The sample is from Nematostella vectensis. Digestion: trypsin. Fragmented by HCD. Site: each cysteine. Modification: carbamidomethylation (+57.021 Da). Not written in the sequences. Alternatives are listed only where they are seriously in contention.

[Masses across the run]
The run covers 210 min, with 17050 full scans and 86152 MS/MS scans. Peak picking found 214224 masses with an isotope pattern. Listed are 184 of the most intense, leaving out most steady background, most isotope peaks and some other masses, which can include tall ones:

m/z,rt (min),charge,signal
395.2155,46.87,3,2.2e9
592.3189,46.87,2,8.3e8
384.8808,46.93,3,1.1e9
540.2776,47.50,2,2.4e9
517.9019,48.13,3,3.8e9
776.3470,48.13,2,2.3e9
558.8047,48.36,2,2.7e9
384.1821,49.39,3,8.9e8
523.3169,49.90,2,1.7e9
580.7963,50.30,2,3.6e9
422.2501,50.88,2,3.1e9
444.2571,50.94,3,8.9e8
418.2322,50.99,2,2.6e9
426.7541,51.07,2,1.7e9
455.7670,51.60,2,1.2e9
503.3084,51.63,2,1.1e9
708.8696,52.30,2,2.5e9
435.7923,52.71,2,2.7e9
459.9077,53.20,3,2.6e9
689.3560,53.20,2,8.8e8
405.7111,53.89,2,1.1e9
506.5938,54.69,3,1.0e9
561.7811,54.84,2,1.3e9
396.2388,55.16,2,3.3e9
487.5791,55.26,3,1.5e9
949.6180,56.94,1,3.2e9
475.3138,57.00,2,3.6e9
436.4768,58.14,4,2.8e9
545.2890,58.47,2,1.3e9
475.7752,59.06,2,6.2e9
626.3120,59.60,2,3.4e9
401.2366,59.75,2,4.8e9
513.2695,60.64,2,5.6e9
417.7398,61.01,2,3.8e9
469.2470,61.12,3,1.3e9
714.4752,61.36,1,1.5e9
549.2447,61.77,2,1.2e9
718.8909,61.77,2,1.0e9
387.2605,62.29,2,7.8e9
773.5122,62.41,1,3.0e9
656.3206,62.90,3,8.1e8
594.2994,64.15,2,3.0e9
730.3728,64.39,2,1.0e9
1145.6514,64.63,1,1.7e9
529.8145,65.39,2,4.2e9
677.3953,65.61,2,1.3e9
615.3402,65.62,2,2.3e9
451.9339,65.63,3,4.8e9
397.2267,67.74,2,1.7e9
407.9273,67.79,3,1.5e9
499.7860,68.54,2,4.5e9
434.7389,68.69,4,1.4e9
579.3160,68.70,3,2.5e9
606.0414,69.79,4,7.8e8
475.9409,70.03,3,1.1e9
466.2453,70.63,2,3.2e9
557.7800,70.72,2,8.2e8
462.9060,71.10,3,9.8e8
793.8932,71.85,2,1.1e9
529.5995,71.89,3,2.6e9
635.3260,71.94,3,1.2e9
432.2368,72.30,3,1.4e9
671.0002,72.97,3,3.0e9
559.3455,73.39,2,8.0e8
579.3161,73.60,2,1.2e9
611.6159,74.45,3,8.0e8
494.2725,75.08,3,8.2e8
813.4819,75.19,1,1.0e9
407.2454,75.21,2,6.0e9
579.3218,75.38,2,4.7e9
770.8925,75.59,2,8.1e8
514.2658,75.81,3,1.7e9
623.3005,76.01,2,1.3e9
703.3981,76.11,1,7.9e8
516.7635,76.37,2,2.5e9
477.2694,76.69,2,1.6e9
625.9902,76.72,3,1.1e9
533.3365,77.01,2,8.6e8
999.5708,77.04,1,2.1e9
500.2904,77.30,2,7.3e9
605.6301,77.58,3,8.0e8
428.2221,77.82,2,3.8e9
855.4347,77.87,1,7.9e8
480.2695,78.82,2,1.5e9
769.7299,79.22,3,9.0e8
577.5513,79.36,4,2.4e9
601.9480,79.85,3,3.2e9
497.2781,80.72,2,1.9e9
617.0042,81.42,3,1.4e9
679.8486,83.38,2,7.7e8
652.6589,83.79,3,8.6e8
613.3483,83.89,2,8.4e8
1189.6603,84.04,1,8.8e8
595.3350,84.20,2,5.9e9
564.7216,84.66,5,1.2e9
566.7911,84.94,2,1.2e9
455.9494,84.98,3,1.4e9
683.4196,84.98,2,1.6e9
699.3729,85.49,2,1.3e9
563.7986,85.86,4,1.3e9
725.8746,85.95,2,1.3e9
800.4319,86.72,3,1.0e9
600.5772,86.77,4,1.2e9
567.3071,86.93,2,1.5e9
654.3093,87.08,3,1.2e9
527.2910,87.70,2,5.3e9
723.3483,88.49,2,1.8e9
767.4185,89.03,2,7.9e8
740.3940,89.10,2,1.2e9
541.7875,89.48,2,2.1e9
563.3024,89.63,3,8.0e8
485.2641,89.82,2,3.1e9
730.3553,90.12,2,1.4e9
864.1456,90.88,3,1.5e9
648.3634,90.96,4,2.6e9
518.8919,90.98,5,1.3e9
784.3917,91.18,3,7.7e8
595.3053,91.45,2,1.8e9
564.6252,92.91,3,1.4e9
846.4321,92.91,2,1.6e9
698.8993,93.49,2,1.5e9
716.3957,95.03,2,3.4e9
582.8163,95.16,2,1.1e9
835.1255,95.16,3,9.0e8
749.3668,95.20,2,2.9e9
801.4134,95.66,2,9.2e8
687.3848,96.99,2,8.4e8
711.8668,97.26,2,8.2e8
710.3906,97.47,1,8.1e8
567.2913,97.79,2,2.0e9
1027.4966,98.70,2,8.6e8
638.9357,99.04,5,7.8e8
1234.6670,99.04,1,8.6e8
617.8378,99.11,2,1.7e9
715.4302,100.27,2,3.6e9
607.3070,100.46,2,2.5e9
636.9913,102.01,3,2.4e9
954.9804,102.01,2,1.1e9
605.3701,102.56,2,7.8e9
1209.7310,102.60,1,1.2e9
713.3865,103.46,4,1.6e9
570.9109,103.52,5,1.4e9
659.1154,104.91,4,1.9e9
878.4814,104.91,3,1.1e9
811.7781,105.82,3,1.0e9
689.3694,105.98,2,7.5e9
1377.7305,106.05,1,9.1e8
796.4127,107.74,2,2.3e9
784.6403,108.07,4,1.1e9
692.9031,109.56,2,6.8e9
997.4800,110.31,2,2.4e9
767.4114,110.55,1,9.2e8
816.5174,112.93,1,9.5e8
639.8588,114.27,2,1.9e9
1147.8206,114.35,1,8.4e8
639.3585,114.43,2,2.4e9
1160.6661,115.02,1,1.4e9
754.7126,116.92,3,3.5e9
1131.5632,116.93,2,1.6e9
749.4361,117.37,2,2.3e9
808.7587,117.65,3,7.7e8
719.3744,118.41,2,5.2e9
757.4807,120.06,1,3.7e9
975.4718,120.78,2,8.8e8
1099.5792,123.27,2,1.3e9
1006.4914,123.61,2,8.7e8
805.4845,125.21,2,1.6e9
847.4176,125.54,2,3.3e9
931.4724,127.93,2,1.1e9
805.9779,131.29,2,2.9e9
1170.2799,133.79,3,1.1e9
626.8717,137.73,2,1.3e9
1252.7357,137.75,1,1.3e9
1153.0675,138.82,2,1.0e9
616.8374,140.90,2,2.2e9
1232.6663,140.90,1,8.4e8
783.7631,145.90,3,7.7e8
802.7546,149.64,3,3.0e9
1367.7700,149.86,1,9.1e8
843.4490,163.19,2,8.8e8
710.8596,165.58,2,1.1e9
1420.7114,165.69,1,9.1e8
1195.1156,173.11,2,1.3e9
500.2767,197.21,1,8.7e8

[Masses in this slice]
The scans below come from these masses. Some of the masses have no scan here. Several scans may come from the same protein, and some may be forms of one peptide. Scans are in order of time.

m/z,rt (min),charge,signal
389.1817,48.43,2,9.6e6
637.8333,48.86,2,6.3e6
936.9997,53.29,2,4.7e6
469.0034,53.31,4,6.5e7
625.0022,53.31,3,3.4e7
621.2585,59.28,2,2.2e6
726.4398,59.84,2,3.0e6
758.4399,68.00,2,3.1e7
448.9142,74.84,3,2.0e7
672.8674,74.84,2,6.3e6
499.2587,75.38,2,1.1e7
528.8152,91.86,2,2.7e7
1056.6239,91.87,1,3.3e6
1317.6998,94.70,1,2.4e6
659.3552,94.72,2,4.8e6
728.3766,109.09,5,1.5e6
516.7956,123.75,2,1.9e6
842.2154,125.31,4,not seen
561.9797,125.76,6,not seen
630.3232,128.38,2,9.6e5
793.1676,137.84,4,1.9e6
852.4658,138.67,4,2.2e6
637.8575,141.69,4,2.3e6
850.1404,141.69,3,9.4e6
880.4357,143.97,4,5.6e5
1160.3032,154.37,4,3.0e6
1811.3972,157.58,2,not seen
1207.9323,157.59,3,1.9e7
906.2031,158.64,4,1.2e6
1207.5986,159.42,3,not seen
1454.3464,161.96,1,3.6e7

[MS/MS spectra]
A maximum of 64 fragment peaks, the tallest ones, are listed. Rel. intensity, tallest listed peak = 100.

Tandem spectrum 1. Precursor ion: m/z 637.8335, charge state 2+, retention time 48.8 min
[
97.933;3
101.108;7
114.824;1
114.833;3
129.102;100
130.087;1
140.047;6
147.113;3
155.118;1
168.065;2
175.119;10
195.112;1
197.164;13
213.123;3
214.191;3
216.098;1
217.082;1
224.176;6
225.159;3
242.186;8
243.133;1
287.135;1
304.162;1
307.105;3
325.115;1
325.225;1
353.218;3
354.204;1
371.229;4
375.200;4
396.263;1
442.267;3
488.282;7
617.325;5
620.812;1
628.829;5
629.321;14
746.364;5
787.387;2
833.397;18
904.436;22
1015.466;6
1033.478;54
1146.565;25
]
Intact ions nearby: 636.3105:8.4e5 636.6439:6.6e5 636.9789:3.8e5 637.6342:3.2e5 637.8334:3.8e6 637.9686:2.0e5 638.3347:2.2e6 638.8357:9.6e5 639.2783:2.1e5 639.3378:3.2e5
Fragment ions:
101.108	a1
175.119	y1
214.191	a2
217.082	int SE
224.176	b2-H2O
225.159	b2-NH3
242.186	b2
243.133	int IE
287.135	y2-NH3
304.162	y2
353.218	b3-H2O
354.204	b3-NH3
371.229	b3
375.200	y3
442.267	b4
488.282	y4
617.325	y5
628.829	parent-H2O++
629.321	parent-NH3++
746.364	y6
787.387	b7
833.397	y7
904.436	y8
1015.466	y9-H2O
1033.478	y9
1146.565	y10
Best match: KIEASEEIAER
Certainty: 99%
From: Prohibitin (NEMVEDRAFT_v1g177481, A7RG85)

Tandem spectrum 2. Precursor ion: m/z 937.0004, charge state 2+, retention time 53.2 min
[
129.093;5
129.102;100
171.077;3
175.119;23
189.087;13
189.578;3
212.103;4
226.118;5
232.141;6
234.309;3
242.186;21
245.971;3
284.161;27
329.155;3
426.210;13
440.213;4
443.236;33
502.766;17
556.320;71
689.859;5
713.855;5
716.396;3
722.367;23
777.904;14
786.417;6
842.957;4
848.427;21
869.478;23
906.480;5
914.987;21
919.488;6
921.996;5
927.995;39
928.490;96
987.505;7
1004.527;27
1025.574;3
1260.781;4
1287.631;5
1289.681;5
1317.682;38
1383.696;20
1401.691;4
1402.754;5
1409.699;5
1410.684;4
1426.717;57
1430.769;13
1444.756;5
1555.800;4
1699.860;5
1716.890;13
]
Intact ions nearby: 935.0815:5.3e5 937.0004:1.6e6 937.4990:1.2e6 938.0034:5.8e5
Fragment ions:
171.077	b2-H2O
175.119	y1
189.087	b2
212.103	int PN
226.118	int PQ
232.141	y2
242.186	int IK
284.161	b3-H2O
329.155	y3-NH3
426.210	y4-NH3
440.213	int PQVD
443.236	y4
502.766	y8++
556.320	y5
713.855	y12-NH3++
722.367	y12++
777.904	y13-NH3++
786.417	y13++
842.957	y14++
848.427	y7
869.478	b8
927.995	parent-H2O++
928.490	parent-NH3++
987.505	y8-NH3
1004.527	y8
1025.574	b9
1289.681	a11
1317.682	b11
1426.717	y12-NH3
1430.769	b12
Best match: STIKPQVDRYELPNGR
Certainty: 99%
From: Adenosylhomocysteinase (NEMVEDRAFT_v1g234207, A7RME1)

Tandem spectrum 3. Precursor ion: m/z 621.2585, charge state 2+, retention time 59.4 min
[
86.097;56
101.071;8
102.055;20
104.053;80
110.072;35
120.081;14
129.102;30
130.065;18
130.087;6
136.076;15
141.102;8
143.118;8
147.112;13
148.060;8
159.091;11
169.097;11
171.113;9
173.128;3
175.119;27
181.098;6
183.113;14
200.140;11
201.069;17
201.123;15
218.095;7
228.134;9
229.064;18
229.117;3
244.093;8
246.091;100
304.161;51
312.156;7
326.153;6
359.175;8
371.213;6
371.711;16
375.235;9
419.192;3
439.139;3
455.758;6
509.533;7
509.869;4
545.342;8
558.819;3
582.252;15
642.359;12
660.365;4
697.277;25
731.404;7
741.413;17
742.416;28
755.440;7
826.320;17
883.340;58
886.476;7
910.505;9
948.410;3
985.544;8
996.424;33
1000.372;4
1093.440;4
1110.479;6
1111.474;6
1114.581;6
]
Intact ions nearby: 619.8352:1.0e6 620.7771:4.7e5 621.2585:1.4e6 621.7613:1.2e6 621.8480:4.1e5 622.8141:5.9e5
Fragment ions:
86.097	Imm-L/I
102.055	Imm-E
104.053	Imm-M
136.076	Imm-Y
143.118	int LG-CO
171.113	int LG
175.119	y1
200.140	int NL-CO
218.095	a2
228.134	int NL
229.064	b2-NH3
246.091	b2
304.161	y2
359.175	b3
419.192	y3
582.252	y4
697.277	y5
826.320	y6
883.340	y7
996.424	y8
1093.440	y9-NH3
1110.479	y9
1111.474	y9 isotope
Best match: MNLGEDYDER
Certainty: 99%
From: Prohibitin (NEMVEDRAFT_v1g177481, A7RG85)

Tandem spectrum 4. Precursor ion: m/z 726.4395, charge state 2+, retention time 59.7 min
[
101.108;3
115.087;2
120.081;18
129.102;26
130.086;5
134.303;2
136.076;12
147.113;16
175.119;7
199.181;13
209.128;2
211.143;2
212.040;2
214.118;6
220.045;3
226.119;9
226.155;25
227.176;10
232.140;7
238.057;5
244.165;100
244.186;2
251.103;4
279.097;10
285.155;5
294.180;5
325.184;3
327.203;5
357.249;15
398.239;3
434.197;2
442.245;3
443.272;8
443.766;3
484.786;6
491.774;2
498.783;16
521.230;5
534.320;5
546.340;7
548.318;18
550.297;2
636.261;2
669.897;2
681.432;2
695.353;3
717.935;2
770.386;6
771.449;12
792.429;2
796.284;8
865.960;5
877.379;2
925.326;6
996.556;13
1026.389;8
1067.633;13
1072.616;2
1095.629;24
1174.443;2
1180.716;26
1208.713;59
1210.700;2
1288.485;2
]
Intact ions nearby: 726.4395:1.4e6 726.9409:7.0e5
Fragment ions:
101.108	Imm-K
129.102	y1-H2O
130.086	y1-NH3
136.076	Imm-Y
147.113	y1
199.181	a2
211.143	int LP
226.119	int PQ
226.155	y2-H2O
227.176	b2
244.165	y2
325.184	int PQV
357.249	y3
498.783	b8++
546.340	b4
548.318	b9++
550.297	int PQPQV
669.897	y11++
681.432	y6
771.449	b6
996.556	b8
1067.633	a9
1095.629	b9
1180.716	a10
1208.713	b10
Best match: ILYRPQPQVLPK
Certainty: 99%
From: Prohibitin (NEMVEDRAFT_v1g177481, A7RG85)

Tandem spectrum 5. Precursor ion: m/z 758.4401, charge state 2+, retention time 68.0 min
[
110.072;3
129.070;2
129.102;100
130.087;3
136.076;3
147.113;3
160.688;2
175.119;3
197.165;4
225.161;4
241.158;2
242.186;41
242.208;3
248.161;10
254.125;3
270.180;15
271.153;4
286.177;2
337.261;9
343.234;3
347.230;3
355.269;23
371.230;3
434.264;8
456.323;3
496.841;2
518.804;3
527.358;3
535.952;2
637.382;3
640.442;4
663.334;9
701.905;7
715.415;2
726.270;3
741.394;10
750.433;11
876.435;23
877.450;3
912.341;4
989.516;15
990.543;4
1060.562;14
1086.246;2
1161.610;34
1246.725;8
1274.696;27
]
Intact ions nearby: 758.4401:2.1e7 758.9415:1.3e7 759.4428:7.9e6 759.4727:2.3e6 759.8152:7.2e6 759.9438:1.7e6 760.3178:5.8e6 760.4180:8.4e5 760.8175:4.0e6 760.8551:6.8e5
Fragment ions:
129.102	y1-H2O
130.087	y1-NH3
147.113	y1
225.161	b2-NH3
242.186	b2
248.161	y2
286.177	int ITA
337.261	b3-H2O
343.234	int KIT
347.230	y3
355.269	b3
434.264	y4
456.323	b4
527.358	b5
640.442	b6
663.334	y6
701.905	y13++
876.435	y8
989.516	y9
1060.562	y10
1161.610	y11
1274.696	y12
Best match: LKITAINVNDSVTK
Certainty: 99%
From: Adenosylhomocysteinase (NEMVEDRAFT_v1g234207, A7RME1)

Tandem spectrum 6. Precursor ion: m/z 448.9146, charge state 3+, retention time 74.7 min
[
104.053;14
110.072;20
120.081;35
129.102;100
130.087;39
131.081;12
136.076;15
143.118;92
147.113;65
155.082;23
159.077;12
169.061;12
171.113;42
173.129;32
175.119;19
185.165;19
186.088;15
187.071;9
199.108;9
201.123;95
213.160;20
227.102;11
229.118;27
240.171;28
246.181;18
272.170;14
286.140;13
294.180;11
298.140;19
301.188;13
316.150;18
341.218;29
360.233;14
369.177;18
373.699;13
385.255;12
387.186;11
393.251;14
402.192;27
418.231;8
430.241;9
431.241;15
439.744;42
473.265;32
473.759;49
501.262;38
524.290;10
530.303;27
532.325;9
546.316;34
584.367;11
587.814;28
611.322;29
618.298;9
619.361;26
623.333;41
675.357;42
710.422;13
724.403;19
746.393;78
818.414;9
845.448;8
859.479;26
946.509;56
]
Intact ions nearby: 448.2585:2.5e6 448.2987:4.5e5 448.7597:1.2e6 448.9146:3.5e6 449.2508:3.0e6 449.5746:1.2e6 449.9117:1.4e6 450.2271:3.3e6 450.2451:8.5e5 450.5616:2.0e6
Fragment ions:
129.102	y1-H2O
130.087	y1-NH3
143.118	a2
147.113	y1
171.113	b2
286.140	b3
298.140	int DIS-H2O
316.150	int DIS
360.233	y3
373.699	y6++
387.186	int ADIS
430.241	y7++
473.759	y8++
530.303	y9++
546.316	y4
587.814	y10++
623.333	y11++
675.357	y5
746.393	y6
859.479	y7
946.509	y8
Best match: VADISLAEWGRK
Certainty: 99%
From: Adenosylhomocysteinase (NEMVEDRAFT_v1g234207, A7RME1)

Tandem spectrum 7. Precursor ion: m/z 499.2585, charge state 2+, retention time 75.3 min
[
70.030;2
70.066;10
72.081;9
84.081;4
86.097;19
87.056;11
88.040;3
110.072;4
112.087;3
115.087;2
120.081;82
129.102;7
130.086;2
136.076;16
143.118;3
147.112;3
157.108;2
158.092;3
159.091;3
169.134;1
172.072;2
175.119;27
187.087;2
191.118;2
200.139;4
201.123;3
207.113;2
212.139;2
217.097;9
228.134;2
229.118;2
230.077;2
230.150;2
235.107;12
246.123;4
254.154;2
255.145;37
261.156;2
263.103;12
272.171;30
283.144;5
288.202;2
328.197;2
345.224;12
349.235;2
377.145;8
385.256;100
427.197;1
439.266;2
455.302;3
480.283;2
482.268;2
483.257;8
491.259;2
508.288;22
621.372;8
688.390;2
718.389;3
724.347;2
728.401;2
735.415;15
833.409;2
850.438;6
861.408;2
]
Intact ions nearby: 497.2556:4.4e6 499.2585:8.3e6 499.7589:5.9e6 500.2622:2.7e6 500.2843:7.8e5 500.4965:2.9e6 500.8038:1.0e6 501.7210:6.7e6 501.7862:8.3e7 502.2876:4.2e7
Fragment ions:
86.097	Imm-L/I
87.056	Imm-N
88.040	Imm-D
112.087	Imm-R-NH3
120.081	Imm-F
136.076	Imm-Y
157.108	y1-H2O
158.092	y1-NH3
175.119	y1
200.139	int NL-CO
228.134	int NL
230.077	int DN
235.107	a2
263.103	b2
288.202	y2
328.197	y3-NH3
345.224	y3
377.145	b3
491.259	y4-NH3
508.288	y4
621.372	y5
718.389	y6-NH3
735.415	y6
833.409	y7-NH3
850.438	y7
Best match: FDNLYGIR
Certainty: 99%
From: Adenosylhomocysteinase (NEMVEDRAFT_v1g234207, A7RME1)

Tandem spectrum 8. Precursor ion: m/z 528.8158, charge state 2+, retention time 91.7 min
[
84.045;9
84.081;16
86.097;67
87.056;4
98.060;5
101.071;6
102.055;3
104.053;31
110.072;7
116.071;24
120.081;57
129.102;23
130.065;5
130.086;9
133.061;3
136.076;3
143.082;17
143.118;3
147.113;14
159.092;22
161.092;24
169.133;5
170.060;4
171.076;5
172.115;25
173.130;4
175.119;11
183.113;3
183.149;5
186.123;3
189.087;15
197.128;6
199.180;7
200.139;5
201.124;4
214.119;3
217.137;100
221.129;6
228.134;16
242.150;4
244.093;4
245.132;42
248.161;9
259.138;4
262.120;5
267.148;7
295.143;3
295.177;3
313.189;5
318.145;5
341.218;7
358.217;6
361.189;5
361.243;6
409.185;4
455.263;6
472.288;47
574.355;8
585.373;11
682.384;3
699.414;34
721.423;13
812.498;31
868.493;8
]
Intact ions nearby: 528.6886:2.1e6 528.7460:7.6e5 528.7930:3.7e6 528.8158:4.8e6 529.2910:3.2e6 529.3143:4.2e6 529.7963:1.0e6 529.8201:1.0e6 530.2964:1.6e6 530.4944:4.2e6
Fragment ions:
86.097	Imm-L/I
87.056	Imm-N
104.053	Imm-M
169.133	int PV-CO
173.130	int VT-CO
175.119	y1
183.113	int VT-H2O
197.128	int PV
201.124	int VT
217.137	a2
228.134	y4-NH3++
245.132	b2
259.138	y2-NH3
341.218	int LLN
358.217	b3
455.263	y4-NH3
472.288	y4
585.373	y5
699.414	y6
812.498	y7
Best match: MLLNLPVTR
Certainty: 99%
From: Prohibitin (NEMVEDRAFT_v1g177481, A7RG85)
Further peaks fit a co-eluting peptide: STFFNVLTK (2+, m/z 528.79): y1 147.113, b2 189.087, y2 248.161, y3 361.243, y5 574.355, y6 721.423, y7 868.493

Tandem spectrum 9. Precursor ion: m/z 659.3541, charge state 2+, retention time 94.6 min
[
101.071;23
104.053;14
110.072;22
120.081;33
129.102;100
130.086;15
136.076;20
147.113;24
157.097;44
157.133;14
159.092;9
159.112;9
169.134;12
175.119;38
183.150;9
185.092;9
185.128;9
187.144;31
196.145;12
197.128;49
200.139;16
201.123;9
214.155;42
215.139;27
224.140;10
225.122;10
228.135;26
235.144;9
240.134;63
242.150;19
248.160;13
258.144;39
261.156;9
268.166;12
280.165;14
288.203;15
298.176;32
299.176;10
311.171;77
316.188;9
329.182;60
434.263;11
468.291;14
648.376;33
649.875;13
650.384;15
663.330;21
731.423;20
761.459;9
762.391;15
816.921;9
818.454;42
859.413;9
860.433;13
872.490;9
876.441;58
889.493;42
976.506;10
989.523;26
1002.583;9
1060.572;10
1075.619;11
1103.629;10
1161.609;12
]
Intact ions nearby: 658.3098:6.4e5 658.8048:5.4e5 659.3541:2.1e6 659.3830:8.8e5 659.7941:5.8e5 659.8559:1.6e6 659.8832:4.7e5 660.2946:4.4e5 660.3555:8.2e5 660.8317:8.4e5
Relative to scan 5, this peptide measures about 198.17 Da lighter. Recurring here: scan 5's y1, y2, y4, y6, y8, y9, y10 and y11. Moved by the same mass: that scan's b3 to 157.097 (b1 here), b4 to 258.144 (b2 here), b5 to 329.182 (b3 here).
Fragment ions:
129.102	a1
130.086	y1-NH3
147.113	y1
157.097	b1
157.133	int AI-CO
185.128	int AI
200.139	int IN-CO
201.123	int VT
228.135	int IN
240.134	b2-H2O
248.160	y2
258.144	b2
311.171	b3-H2O
329.182	b3
434.263	y4
663.330	y6
762.391	y7
859.413	y8-NH3
876.441	y8
989.523	y9
1060.572	y10
1161.609	y11
Best match: [+43.0058]-ITAINVNDSVTK
Certainty: 90%
From: Adenosylhomocysteinase (NEMVEDRAFT_v1g234207, A7RME1)

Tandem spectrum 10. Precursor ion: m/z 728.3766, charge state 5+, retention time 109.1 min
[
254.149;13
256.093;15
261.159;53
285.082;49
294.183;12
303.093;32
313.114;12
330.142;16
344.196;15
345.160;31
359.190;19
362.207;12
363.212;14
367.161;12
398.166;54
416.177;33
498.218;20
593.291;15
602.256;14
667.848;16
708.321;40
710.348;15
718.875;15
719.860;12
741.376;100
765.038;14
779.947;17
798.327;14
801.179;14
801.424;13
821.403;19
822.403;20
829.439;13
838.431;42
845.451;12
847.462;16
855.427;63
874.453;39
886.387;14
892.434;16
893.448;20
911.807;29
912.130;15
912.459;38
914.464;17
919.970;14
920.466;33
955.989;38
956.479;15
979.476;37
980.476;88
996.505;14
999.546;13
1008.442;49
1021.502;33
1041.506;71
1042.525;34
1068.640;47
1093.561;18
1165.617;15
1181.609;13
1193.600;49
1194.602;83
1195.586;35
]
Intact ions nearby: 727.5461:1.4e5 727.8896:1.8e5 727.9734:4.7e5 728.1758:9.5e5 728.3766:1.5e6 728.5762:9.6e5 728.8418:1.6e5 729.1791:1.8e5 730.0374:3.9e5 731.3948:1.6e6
Fragment ions: nothing assigned
Best match: no peptide assigned

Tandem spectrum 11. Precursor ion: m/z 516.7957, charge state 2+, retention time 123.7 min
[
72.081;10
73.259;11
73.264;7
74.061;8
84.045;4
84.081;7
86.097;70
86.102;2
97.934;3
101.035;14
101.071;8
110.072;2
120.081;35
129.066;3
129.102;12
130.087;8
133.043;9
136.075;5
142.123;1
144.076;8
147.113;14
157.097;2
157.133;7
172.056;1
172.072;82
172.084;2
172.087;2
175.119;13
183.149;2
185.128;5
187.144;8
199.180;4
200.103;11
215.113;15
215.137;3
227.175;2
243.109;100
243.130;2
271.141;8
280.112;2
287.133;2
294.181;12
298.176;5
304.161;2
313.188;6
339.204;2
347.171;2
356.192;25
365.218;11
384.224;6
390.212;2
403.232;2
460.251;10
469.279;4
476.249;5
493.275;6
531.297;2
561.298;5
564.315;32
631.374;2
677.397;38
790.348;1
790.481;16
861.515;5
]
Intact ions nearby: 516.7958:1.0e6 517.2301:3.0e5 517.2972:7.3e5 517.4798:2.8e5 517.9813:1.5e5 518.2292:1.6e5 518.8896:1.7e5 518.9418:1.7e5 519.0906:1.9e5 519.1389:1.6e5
Fragment ions:
84.045	Imm-Q-NH3
84.081	Imm-K-NH3
86.097	Imm-L/I
101.035	b1
101.071	Imm-Q
120.081	Imm-F
129.102	y1-H2O
130.087	y1-NH3
144.076	a2
147.113	y1
157.133	int AL-CO
172.072	b2
185.128	int AL
199.180	int LL-CO
200.103	int AQ
215.113	a3
227.175	int LL
243.109	b3
271.141	int AQA
294.181	y2
313.188	int LAQ
339.204	y6++
347.171	int QAF
356.192	b4
365.218	y3
384.224	int LAQA
469.279	b5
476.249	y4-NH3
493.275	y4
564.315	y5
677.397	y6
790.481	y7
861.515	y8
Best match: [+43.0058]-GAALLAQAFK
Certainty: 90%
From: Prohibitin (NEMVEDRAFT_v1g177481, A7RG85)

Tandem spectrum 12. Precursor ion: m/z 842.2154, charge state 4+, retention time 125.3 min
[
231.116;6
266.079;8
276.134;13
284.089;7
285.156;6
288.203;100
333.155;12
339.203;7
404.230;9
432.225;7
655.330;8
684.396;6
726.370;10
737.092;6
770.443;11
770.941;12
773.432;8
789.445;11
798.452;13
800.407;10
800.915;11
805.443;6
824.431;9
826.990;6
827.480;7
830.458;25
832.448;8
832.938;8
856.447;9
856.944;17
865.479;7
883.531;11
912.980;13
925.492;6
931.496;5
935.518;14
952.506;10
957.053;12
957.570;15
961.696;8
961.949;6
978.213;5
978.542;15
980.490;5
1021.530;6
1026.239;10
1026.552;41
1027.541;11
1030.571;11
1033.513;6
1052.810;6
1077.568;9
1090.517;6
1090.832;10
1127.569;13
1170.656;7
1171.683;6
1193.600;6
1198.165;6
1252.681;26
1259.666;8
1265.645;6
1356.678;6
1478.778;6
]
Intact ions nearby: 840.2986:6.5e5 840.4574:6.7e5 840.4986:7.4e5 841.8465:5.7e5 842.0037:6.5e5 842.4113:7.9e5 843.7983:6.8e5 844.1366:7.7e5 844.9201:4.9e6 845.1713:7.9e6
Fragment ions:
276.134	b2
285.156	int QGV
288.203	y2
333.155	b3
404.230	a4
432.225	b4
726.370	b14++
770.443	y12++
770.941	y12++ isotope
826.990	y13++
856.447	b16++
856.944	b16++ isotope
883.531	y14++
912.980	b17++
935.518	y24+++
952.506	b18-H2O++
957.053	y15++
978.213	y25+++
978.542	y25+++ isotope
1027.541	b10
Best match: FQGVKPDVVGEGTHFLIPWVQRPIIFDIR picked at isotope +2
Certainty: 90%
From: Prohibitin (NEMVEDRAFT_v1g177481, A7RG85)

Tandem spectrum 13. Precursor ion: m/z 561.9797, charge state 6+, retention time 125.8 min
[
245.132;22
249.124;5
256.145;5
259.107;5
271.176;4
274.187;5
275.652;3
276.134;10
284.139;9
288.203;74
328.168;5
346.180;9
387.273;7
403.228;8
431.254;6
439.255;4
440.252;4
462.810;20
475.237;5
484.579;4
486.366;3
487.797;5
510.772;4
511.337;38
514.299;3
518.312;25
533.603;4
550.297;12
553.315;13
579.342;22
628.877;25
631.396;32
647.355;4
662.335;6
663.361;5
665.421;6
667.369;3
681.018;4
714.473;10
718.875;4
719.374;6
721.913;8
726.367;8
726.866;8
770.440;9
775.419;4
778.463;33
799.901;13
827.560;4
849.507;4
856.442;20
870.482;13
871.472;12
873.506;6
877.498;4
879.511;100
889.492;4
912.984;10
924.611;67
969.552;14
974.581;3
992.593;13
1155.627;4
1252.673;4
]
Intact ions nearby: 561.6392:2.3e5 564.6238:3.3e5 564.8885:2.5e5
Fragment ions:
259.107	b2-NH3
271.176	y2-NH3
275.652	y4++
276.134	b2
288.203	y2
403.228	y3
440.252	int VKPD
484.579	b14+++
533.603	b15+++
550.297	y4
579.342	y9++
628.877	y10++
667.369	int PWVQR
721.913	y11++
726.367	b14++
726.866	b14++ isotope
770.440	y12++
799.901	b15++
856.442	b16++
871.472	b8
873.506	y7
912.984	b17++
Best match: FQGVKPDVVGEGTHFLIPWVQRPIIFDIR picked at isotope +3
Certainty: 90%
From: Prohibitin (NEMVEDRAFT_v1g177481, A7RG85)

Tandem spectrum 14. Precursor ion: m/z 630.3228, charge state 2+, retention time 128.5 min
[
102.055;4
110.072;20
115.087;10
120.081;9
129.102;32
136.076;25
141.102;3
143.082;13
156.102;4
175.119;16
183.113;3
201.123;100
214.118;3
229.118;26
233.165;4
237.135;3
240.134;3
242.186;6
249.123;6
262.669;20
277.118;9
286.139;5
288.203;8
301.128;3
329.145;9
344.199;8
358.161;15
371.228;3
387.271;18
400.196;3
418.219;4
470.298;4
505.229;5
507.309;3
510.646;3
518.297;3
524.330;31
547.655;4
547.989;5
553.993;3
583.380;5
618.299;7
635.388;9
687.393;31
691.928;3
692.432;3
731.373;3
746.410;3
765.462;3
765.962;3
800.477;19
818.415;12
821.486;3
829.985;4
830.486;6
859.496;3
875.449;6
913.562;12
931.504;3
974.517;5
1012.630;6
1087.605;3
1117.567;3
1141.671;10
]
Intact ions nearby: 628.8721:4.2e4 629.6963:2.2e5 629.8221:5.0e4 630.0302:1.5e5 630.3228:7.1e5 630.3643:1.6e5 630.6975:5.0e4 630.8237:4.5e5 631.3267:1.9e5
Fragment ions:
102.055	Imm-E
115.087	a1
143.082	b1
175.119	y1
214.118	b2
329.145	b3
418.219	y3
618.299	y5
818.415	y7
931.504	y8
1117.567	y10
Best match: [+43.0058]-VADISLAEWGR
Certainty: 40%
From: Adenosylhomocysteinase (NEMVEDRAFT_v1g234207, A7RME1), if the peptide is right

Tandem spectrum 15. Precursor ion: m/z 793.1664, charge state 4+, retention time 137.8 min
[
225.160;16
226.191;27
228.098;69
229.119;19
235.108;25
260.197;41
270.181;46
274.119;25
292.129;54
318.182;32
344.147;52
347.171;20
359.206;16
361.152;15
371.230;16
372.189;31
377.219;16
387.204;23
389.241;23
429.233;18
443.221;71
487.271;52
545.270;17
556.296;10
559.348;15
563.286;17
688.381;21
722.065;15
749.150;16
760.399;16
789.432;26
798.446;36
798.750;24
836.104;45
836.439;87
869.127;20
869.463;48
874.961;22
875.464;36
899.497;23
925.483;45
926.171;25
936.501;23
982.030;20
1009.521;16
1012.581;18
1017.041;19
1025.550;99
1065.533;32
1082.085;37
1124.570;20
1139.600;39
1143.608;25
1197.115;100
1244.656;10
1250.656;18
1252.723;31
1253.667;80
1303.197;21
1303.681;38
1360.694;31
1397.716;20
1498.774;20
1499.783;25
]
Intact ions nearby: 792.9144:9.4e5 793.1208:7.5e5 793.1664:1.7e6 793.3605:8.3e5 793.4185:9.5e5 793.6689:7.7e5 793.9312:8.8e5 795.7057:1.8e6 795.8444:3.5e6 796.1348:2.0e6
Fragment ions:
228.098	b3-H2O
229.119	int LD
235.108	int SF
260.197	y2
270.181	int GLV
274.119	int SFG-H2O
292.129	int SFG
318.182	int FGL
344.147	int LDD
371.230	y3-H2O
389.241	y3
429.233	int DISL
545.270	b6-H2O
559.348	y5
563.286	b6
688.381	y6
789.432	y7
836.104	y22+++
836.439	y22+++ isotope
869.127	y23+++
869.463	y23+++ isotope
874.961	y15++
875.464	y15++ isotope
925.483	y16++
936.501	y8
982.030	y17++
1017.041	y18-NH3++
1025.550	y18++
1065.533	y9
1082.085	y19++
1139.600	y20++
1197.115	y21++
1244.656	y22-H2O++
1250.656	y11
1253.667	y22++
1303.197	y23++
1397.716	y12
1498.774	y13
1499.783	y13 isotope
Best match: ASSFGLVLDDISLTHLTFGKEFTEAVELK picked at isotope +2
Certainty: 99%
From: Prohibitin (NEMVEDRAFT_v1g177481, A7RG85)

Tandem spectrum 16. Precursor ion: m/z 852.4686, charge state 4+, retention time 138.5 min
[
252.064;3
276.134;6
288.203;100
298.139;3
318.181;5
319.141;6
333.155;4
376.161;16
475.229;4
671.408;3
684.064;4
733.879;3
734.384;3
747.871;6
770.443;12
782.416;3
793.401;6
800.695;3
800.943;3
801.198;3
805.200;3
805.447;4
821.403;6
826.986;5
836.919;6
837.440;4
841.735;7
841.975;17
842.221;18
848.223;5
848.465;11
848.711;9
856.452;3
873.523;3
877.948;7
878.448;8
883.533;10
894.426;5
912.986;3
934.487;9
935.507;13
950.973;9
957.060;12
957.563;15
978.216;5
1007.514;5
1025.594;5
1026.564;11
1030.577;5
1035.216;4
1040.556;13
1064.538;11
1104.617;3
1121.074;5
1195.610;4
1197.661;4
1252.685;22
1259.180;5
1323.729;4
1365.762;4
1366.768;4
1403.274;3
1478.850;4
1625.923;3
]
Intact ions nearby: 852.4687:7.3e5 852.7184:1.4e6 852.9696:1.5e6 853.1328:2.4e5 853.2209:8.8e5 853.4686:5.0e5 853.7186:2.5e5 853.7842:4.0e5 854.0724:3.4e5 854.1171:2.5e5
Fragment ions:
288.203	y2
319.141	b2
376.161	b3
475.229	b4
684.064	y16+++
747.871	b14++
770.443	y12++
821.403	b15++
826.986	y13++
873.523	y7
877.948	b16++
878.448	b16++ isotope
883.533	y14++
934.487	b17++
935.507	y24+++
957.060	y15++
957.563	y15++ isotope
978.216	y25+++
1025.594	y16++
1040.556	b27+++
1104.617	y18++
1197.661	y20++
Best match: [+43.0058]-FQGVKPDVVGEGTHFLIPWVQRPIIFDIR
Certainty: 65%
From: Prohibitin (NEMVEDRAFT_v1g177481, A7RG85), if the peptide is right

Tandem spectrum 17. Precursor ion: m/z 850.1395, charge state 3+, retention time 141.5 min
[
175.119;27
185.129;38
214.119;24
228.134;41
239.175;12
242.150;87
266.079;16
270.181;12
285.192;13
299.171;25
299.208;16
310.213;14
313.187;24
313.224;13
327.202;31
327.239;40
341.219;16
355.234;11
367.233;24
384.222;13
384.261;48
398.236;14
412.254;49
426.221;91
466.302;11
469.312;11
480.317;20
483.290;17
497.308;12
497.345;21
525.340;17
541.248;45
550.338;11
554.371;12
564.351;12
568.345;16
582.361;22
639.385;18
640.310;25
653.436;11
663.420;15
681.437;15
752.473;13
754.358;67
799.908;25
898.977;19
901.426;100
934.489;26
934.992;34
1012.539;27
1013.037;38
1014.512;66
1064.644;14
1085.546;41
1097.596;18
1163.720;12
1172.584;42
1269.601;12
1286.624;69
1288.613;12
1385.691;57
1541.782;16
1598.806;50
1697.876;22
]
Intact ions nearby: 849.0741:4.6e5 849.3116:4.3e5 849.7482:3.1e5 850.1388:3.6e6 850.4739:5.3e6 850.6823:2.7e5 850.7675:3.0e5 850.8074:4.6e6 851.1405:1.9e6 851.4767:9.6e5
Fragment ions:
175.119	y1
185.129	b2
214.119	int VN
228.134	int GLG
242.150	b3
270.181	int LGV
299.171	int AGLG
313.187	int VVN
327.202	int GLGV
327.239	a4
341.219	int GLGL
355.234	b4
384.261	a5
412.254	b5
426.221	y4
497.345	a6
525.340	b6
541.248	y5
564.351	b7-H2O
582.361	b7
640.310	y6
653.436	a8
663.420	b8-H2O
681.437	b8
752.473	b9
754.358	y7
799.908	y16++
898.977	y18++
901.426	y8
934.489	y19++
934.992	y19++ isotope
1012.539	y21++
1013.037	y21++ isotope
1014.512	y9
1064.644	b13
1085.546	y10
1097.596	y23++
1163.720	b14
1172.584	y11
1269.601	y12-NH3
1286.624	y12
1385.691	y13
1541.782	y15
1598.806	y16
1697.876	y17
Best match: LAGLGLGVAVVGGVVNSALFNVDGGHR
Certainty: 99%
From: Prohibitin (NEMVEDRAFT_v1g177481, A7RG85)

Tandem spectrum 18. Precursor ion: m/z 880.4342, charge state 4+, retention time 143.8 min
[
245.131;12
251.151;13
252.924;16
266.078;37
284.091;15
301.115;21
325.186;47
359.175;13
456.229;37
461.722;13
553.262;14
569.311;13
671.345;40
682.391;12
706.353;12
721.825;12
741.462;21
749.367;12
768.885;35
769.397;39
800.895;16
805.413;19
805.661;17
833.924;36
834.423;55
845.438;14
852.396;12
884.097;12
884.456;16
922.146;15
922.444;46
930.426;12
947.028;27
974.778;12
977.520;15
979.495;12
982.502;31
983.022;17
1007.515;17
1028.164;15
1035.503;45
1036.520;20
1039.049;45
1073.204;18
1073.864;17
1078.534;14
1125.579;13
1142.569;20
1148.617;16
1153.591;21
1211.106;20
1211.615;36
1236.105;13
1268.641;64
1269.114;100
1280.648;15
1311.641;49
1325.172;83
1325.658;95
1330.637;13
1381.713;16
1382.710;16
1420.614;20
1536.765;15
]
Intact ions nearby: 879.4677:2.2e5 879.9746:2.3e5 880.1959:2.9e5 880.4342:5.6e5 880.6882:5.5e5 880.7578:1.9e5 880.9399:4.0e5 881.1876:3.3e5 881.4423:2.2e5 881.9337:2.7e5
Fragment ions:
284.091	b3-NH3
301.115	b3
325.186	int PLN
359.175	int LNM
456.229	int PLNM
569.311	int PLNMI
768.885	y12++
805.413	y28++++
805.661	y28++++ isotope
852.396	b8-NH3
884.097	y23+++
982.502	b9
983.022	y16++
1125.579	y19++
1142.569	y9
1211.615	y21++
1269.114	y22++
1325.658	y23++
1381.713	y11-H2O
1382.710	y11-NH3
1536.765	y12
Best match: DGQPLNMILDDGGDLTN[+0.9840]LVHEKYTQYLEGIR
Certainty: 40%
Alternatives: DGQPLN[+0.9840]MILDDGGDLTNLVHEKYTQYLEGIR [30%]; DGQPLNMILDDGGDLTNLVHEKYTQYLEGIR picked at isotope +1 [20%]
From: Adenosylhomocysteinase (NEMVEDRAFT_v1g234207, A7RME1)

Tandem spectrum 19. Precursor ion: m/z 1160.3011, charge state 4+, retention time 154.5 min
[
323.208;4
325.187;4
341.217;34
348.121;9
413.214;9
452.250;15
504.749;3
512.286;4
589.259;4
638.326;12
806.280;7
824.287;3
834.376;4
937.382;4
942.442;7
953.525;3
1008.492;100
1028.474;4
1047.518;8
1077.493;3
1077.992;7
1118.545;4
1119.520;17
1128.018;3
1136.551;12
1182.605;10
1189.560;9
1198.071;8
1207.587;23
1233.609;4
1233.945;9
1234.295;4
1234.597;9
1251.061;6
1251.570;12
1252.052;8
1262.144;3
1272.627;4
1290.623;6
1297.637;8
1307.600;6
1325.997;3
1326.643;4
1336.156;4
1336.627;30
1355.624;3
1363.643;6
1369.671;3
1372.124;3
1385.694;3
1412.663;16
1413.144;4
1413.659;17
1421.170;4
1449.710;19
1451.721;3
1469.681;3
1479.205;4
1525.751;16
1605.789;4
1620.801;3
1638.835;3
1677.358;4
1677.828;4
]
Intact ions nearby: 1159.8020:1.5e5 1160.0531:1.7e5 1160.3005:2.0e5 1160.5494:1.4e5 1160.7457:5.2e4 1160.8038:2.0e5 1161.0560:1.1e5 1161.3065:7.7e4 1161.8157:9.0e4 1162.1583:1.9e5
Fragment ions:
325.187	int PLN
413.214	y3
512.286	y4
806.280	b7-H2O
824.287	b7
937.382	b8
953.525	y8
1047.518	y19++
1182.605	y11
1189.560	y22-NH3++
1198.071	y22++
1233.945	y32+++
1262.144	y23++
1297.637	y12
1325.997	y34+++
1326.643	y24-H2O++
1412.663	y13
1413.659	y13 isotope
1525.751	y14
1620.801	y29++
1638.835	y15
1677.358	y30++
Best match: GETDEEYIWCIEQTLVFKDGQ[+0.9840]PLNMILDDGGDLTNLVHEK picked at isotope +2
Certainty: 50%
Alternatives: GETDEEYIWCIEQTLVFKDGQPLN[+0.9840]MILDDGGDLTNLVHEK picked at isotope +2 [25%]; GETDEEYIWCIEQ[+0.9840]TLVFKDGQPLNMILDDGGDLTNLVHEK picked at isotope +2 [5%]
From: Adenosylhomocysteinase (NEMVEDRAFT_v1g234207, A7RME1)

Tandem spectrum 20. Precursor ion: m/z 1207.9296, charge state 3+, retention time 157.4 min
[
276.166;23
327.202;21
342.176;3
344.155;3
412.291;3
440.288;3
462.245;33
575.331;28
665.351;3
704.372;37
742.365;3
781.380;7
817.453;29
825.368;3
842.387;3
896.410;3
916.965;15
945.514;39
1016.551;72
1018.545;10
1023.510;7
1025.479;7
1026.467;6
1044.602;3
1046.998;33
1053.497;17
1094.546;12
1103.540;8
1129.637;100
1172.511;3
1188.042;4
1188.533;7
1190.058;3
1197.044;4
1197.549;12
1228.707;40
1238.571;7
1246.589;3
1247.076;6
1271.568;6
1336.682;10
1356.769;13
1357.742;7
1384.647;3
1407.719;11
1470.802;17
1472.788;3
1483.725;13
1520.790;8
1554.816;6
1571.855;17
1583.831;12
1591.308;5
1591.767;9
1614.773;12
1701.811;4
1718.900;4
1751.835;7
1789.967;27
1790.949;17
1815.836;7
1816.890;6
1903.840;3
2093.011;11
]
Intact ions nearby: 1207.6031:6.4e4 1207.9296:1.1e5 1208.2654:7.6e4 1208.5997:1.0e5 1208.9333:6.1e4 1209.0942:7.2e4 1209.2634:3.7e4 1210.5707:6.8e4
Fragment ions:
276.166	y2
327.202	b3
342.176	int NQV
344.155	int TNQ
412.291	a4
440.288	b4
462.245	y3
575.331	y4
704.372	y5
742.365	b14++
817.453	y6
842.387	b8-NH3
945.514	y7
1016.551	y8
1025.479	b19++
1053.497	b10
1129.637	y9
1188.042	b22-H2O++
1188.533	b22-NH3++
1197.044	b22++
1197.549	b22++ isotope
1228.707	y10
1246.589	b23++
1356.769	y11
1384.647	b13
1470.802	y12
1483.725	b14
1554.816	y13-NH3
1571.855	y13
1614.773	b15
1701.811	b16
1815.836	b17
Best match: LVNLGCAMGHPSFVMSNSFTNQVLAQIELWTR picked at isotope +1
Certainty: 65%
Alternatives: LVNLGCAMGHPSFVMSN[+0.9840]SFTNQVLAQIELWTR [20%]
From: Adenosylhomocysteinase (NEMVEDRAFT_v1g234207, A7RME1)

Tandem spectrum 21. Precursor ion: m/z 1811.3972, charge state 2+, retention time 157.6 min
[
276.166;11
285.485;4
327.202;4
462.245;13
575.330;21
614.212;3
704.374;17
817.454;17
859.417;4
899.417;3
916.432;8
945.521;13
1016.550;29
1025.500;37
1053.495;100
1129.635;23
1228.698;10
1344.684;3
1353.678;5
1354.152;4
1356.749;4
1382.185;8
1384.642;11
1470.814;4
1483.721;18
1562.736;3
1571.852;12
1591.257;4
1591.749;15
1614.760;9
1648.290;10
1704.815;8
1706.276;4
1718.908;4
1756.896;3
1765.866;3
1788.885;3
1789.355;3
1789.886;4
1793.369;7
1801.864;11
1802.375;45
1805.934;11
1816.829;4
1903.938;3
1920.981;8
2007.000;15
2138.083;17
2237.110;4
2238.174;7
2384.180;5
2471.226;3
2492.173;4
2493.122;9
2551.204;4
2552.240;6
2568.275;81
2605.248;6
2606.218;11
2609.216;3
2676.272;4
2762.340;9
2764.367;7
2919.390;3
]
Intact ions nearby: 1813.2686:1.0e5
Fragment ions:
276.166	y2
327.202	b3
462.245	y3
575.330	y4
704.374	y5
817.454	y6
859.417	b8
899.417	b9-NH3
916.432	b9
945.521	y7
1016.550	y8
1025.500	a10
1053.495	b10
1129.635	y9
1228.698	y10
1344.684	y23-NH3++
1356.749	y11
1384.642	b13
1470.814	y12
1483.721	b14
1562.736	y27++
1571.852	y13
1591.257	y28++
1591.749	y28++ isotope
1614.760	b15
1704.815	y30++
1718.908	y14
1801.864	parent-H2O++
1802.375	parent-NH3++
1805.934	y15
2007.000	y17
2138.083	y18
2237.110	y19
2384.180	y20
2471.226	y21
2492.173	b23
2568.275	y22
2605.248	b24
2676.272	b25
2762.340	y24
Best match: LVNLGCAMGHPSFVMSNSFTNQVLAQIELWTR picked at isotope +1
Certainty: 99%
From: Adenosylhomocysteinase (NEMVEDRAFT_v1g234207, A7RME1)

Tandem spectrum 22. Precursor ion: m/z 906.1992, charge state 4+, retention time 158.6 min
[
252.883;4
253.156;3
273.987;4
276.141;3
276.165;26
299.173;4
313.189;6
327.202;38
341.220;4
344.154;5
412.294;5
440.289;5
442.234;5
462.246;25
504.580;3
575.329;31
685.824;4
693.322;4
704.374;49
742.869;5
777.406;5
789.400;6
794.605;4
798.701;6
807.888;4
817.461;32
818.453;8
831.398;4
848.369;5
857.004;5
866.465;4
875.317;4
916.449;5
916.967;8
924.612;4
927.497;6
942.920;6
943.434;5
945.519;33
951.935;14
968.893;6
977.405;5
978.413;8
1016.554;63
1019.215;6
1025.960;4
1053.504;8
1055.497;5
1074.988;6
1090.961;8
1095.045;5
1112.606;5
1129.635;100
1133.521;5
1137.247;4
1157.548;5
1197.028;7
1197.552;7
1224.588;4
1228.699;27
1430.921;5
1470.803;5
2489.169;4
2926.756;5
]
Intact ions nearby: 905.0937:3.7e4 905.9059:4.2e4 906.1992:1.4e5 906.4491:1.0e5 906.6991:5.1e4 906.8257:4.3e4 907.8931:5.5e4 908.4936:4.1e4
Fragment ions:
276.165	y2
313.189	int LAQ
327.202	b3
341.220	int QVL
344.154	int TNQ
412.294	a4
440.289	b4
462.246	y3
575.329	y4
704.374	y5
807.888	b15++
817.461	y6
916.449	b9
927.497	y7-H2O
942.920	b18-H2O++
943.434	b18-NH3++
945.519	y7
951.935	b18++
1016.554	y8
1053.504	b10
1112.606	y9-NH3
1129.635	y9
1133.521	b11-NH3
1197.028	b22++
1228.699	y10
1470.803	y12
Best match: LVNLGCAMGHPSFVMSNSFTNQVLAQIELWTR picked at isotope +1
Certainty: 70%
Alternatives: LVNLGCAMGHPSFVMSN[+0.9840]SFTNQVLAQIELWTR [5%]
From: Adenosylhomocysteinase (NEMVEDRAFT_v1g234207, A7RME1), if the peptide is right

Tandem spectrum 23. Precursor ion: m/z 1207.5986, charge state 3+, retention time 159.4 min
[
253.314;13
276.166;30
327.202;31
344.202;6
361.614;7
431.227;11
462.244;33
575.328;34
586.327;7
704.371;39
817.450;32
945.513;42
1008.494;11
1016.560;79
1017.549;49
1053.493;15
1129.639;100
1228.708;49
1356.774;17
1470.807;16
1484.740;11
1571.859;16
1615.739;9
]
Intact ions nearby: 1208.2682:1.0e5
Fragment ions:
276.166	y2
327.202	b3
431.227	int PSFV
462.244	y3
575.328	y4
704.371	y5
817.450	y6
945.513	y7
1016.560	y8
1053.493	b10
1129.639	y9
1228.708	y10
1356.774	y11
1470.807	y12
1571.859	y13
Best match: LVNLGCAMGHPSFVMSNSFTNQVLAQIELWTR
Certainty: 90%
From: Adenosylhomocysteinase (NEMVEDRAFT_v1g234207, A7RME1)

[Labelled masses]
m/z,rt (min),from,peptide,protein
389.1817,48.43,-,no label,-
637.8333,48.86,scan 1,KIEASEEIAER,Prohibitin (A7RG85)
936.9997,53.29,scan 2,STIKPQVDRYELPNGR,Adenosylhomocysteinase (A7RME1)
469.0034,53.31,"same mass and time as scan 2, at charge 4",STIKPQVDRYELPNGR,Adenosylhomocysteinase (A7RME1)
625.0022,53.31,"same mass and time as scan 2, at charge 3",STIKPQVDRYELPNGR,Adenosylhomocysteinase (A7RME1)
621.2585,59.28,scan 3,MNLGEDYDER,Prohibitin (A7RG85)
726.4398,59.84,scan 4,ILYRPQPQVLPK,Prohibitin (A7RG85)
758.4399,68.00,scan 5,LKITAINVNDSVTK,Adenosylhomocysteinase (A7RME1)
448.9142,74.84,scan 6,VADISLAEWGRK,Adenosylhomocysteinase (A7RME1)
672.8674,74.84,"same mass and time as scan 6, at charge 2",VADISLAEWGRK,Adenosylhomocysteinase (A7RME1)
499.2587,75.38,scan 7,FDNLYGIR,Adenosylhomocysteinase (A7RME1)
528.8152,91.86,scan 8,MLLNLPVTR,Prohibitin (A7RG85)
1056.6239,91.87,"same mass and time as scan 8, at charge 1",MLLNLPVTR,Prohibitin (A7RG85)
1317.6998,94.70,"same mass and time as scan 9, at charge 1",[+43.0058]-ITAINVNDSVTK,Adenosylhomocysteinase (A7RME1)
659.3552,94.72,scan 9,[+43.0058]-ITAINVNDSVTK,Adenosylhomocysteinase (A7RME1)
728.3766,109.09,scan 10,no label,-
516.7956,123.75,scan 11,[+43.0058]-GAALLAQAFK,Prohibitin (A7RG85)
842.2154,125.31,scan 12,FQGVKPDVVGEGTHFLIPWVQRPIIFDIR picked at isotope +2,Prohibitin (A7RG85)
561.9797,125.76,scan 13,FQGVKPDVVGEGTHFLIPWVQRPIIFDIR picked at isotope +3,Prohibitin (A7RG85)
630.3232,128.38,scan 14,[+43.0058]-VADISLAEWGR (only a guess),"Adenosylhomocysteinase (A7RME1), if the peptide is right"
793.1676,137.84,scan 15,ASSFGLVLDDISLTHLTFGKEFTEAVELK picked at isotope +2,Prohibitin (A7RG85)
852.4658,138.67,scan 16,[+43.0058]-FQGVKPDVVGEGTHFLIPWVQRPIIFDIR (uncertain),"Prohibitin (A7RG85), if the peptide is right"
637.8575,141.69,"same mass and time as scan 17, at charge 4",LAGLGLGVAVVGGVVNSALFNVDGGHR,Prohibitin (A7RG85)
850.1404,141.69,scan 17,LAGLGLGVAVVGGVVNSALFNVDGGHR,Prohibitin (A7RG85)
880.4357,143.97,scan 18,DGQPLNMILDDGGDLTN[+0.9840]LVHEKYTQYLEGIR (uncertain),Adenosylhomocysteinase (A7RME1)
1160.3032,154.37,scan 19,GETDEEYIWCIEQTLVFKDGQ[+0.9840]PLNMILDDGGDLTNLVHEK picked at isotope +2 (uncertain),Adenosylhomocysteinase (A7RME1)
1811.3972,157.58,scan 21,LVNLGCAMGHPSFVMSNSFTNQVLAQIELWTR picked at isotope +1,Adenosylhomocysteinase (A7RME1)
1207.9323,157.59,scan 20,LVNLGCAMGHPSFVMSNSFTNQVLAQIELWTR picked at isotope +1 (uncertain),Adenosylhomocysteinase (A7RME1)
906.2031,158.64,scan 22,LVNLGCAMGHPSFVMSNSFTNQVLAQIELWTR picked at isotope +1 (uncertain),"Adenosylhomocysteinase (A7RME1), if the peptide is right"
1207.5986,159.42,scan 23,LVNLGCAMGHPSFVMSNSFTNQVLAQIELWTR,Adenosylhomocysteinase (A7RME1)
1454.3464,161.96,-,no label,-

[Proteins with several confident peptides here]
- Scans 1, 3, 4, 8, 11, 12, 13, 15 and 17: 8 peptides of Prohibitin (NEMVEDRAFT_v1g177481, A7RG85). These scans cover residues 9-35, 42-70, 94-105, 108-117, 158-186, 220-229, 240-250 and 266-274 of its 274 residues. Scan 16 may belong here too.
- Scans 2, 5, 6, 7, 9, 18, 19, 20, 21 and 23: 8 peptides of Adenosylhomocysteinase (NEMVEDRAFT_v1g234207, A7RME1). These scans cover residues 11-22, 106-154, 176-189, 192-199, 321-336 and 346-377 of its 434 residues. Scans 14 and 22 may belong here too.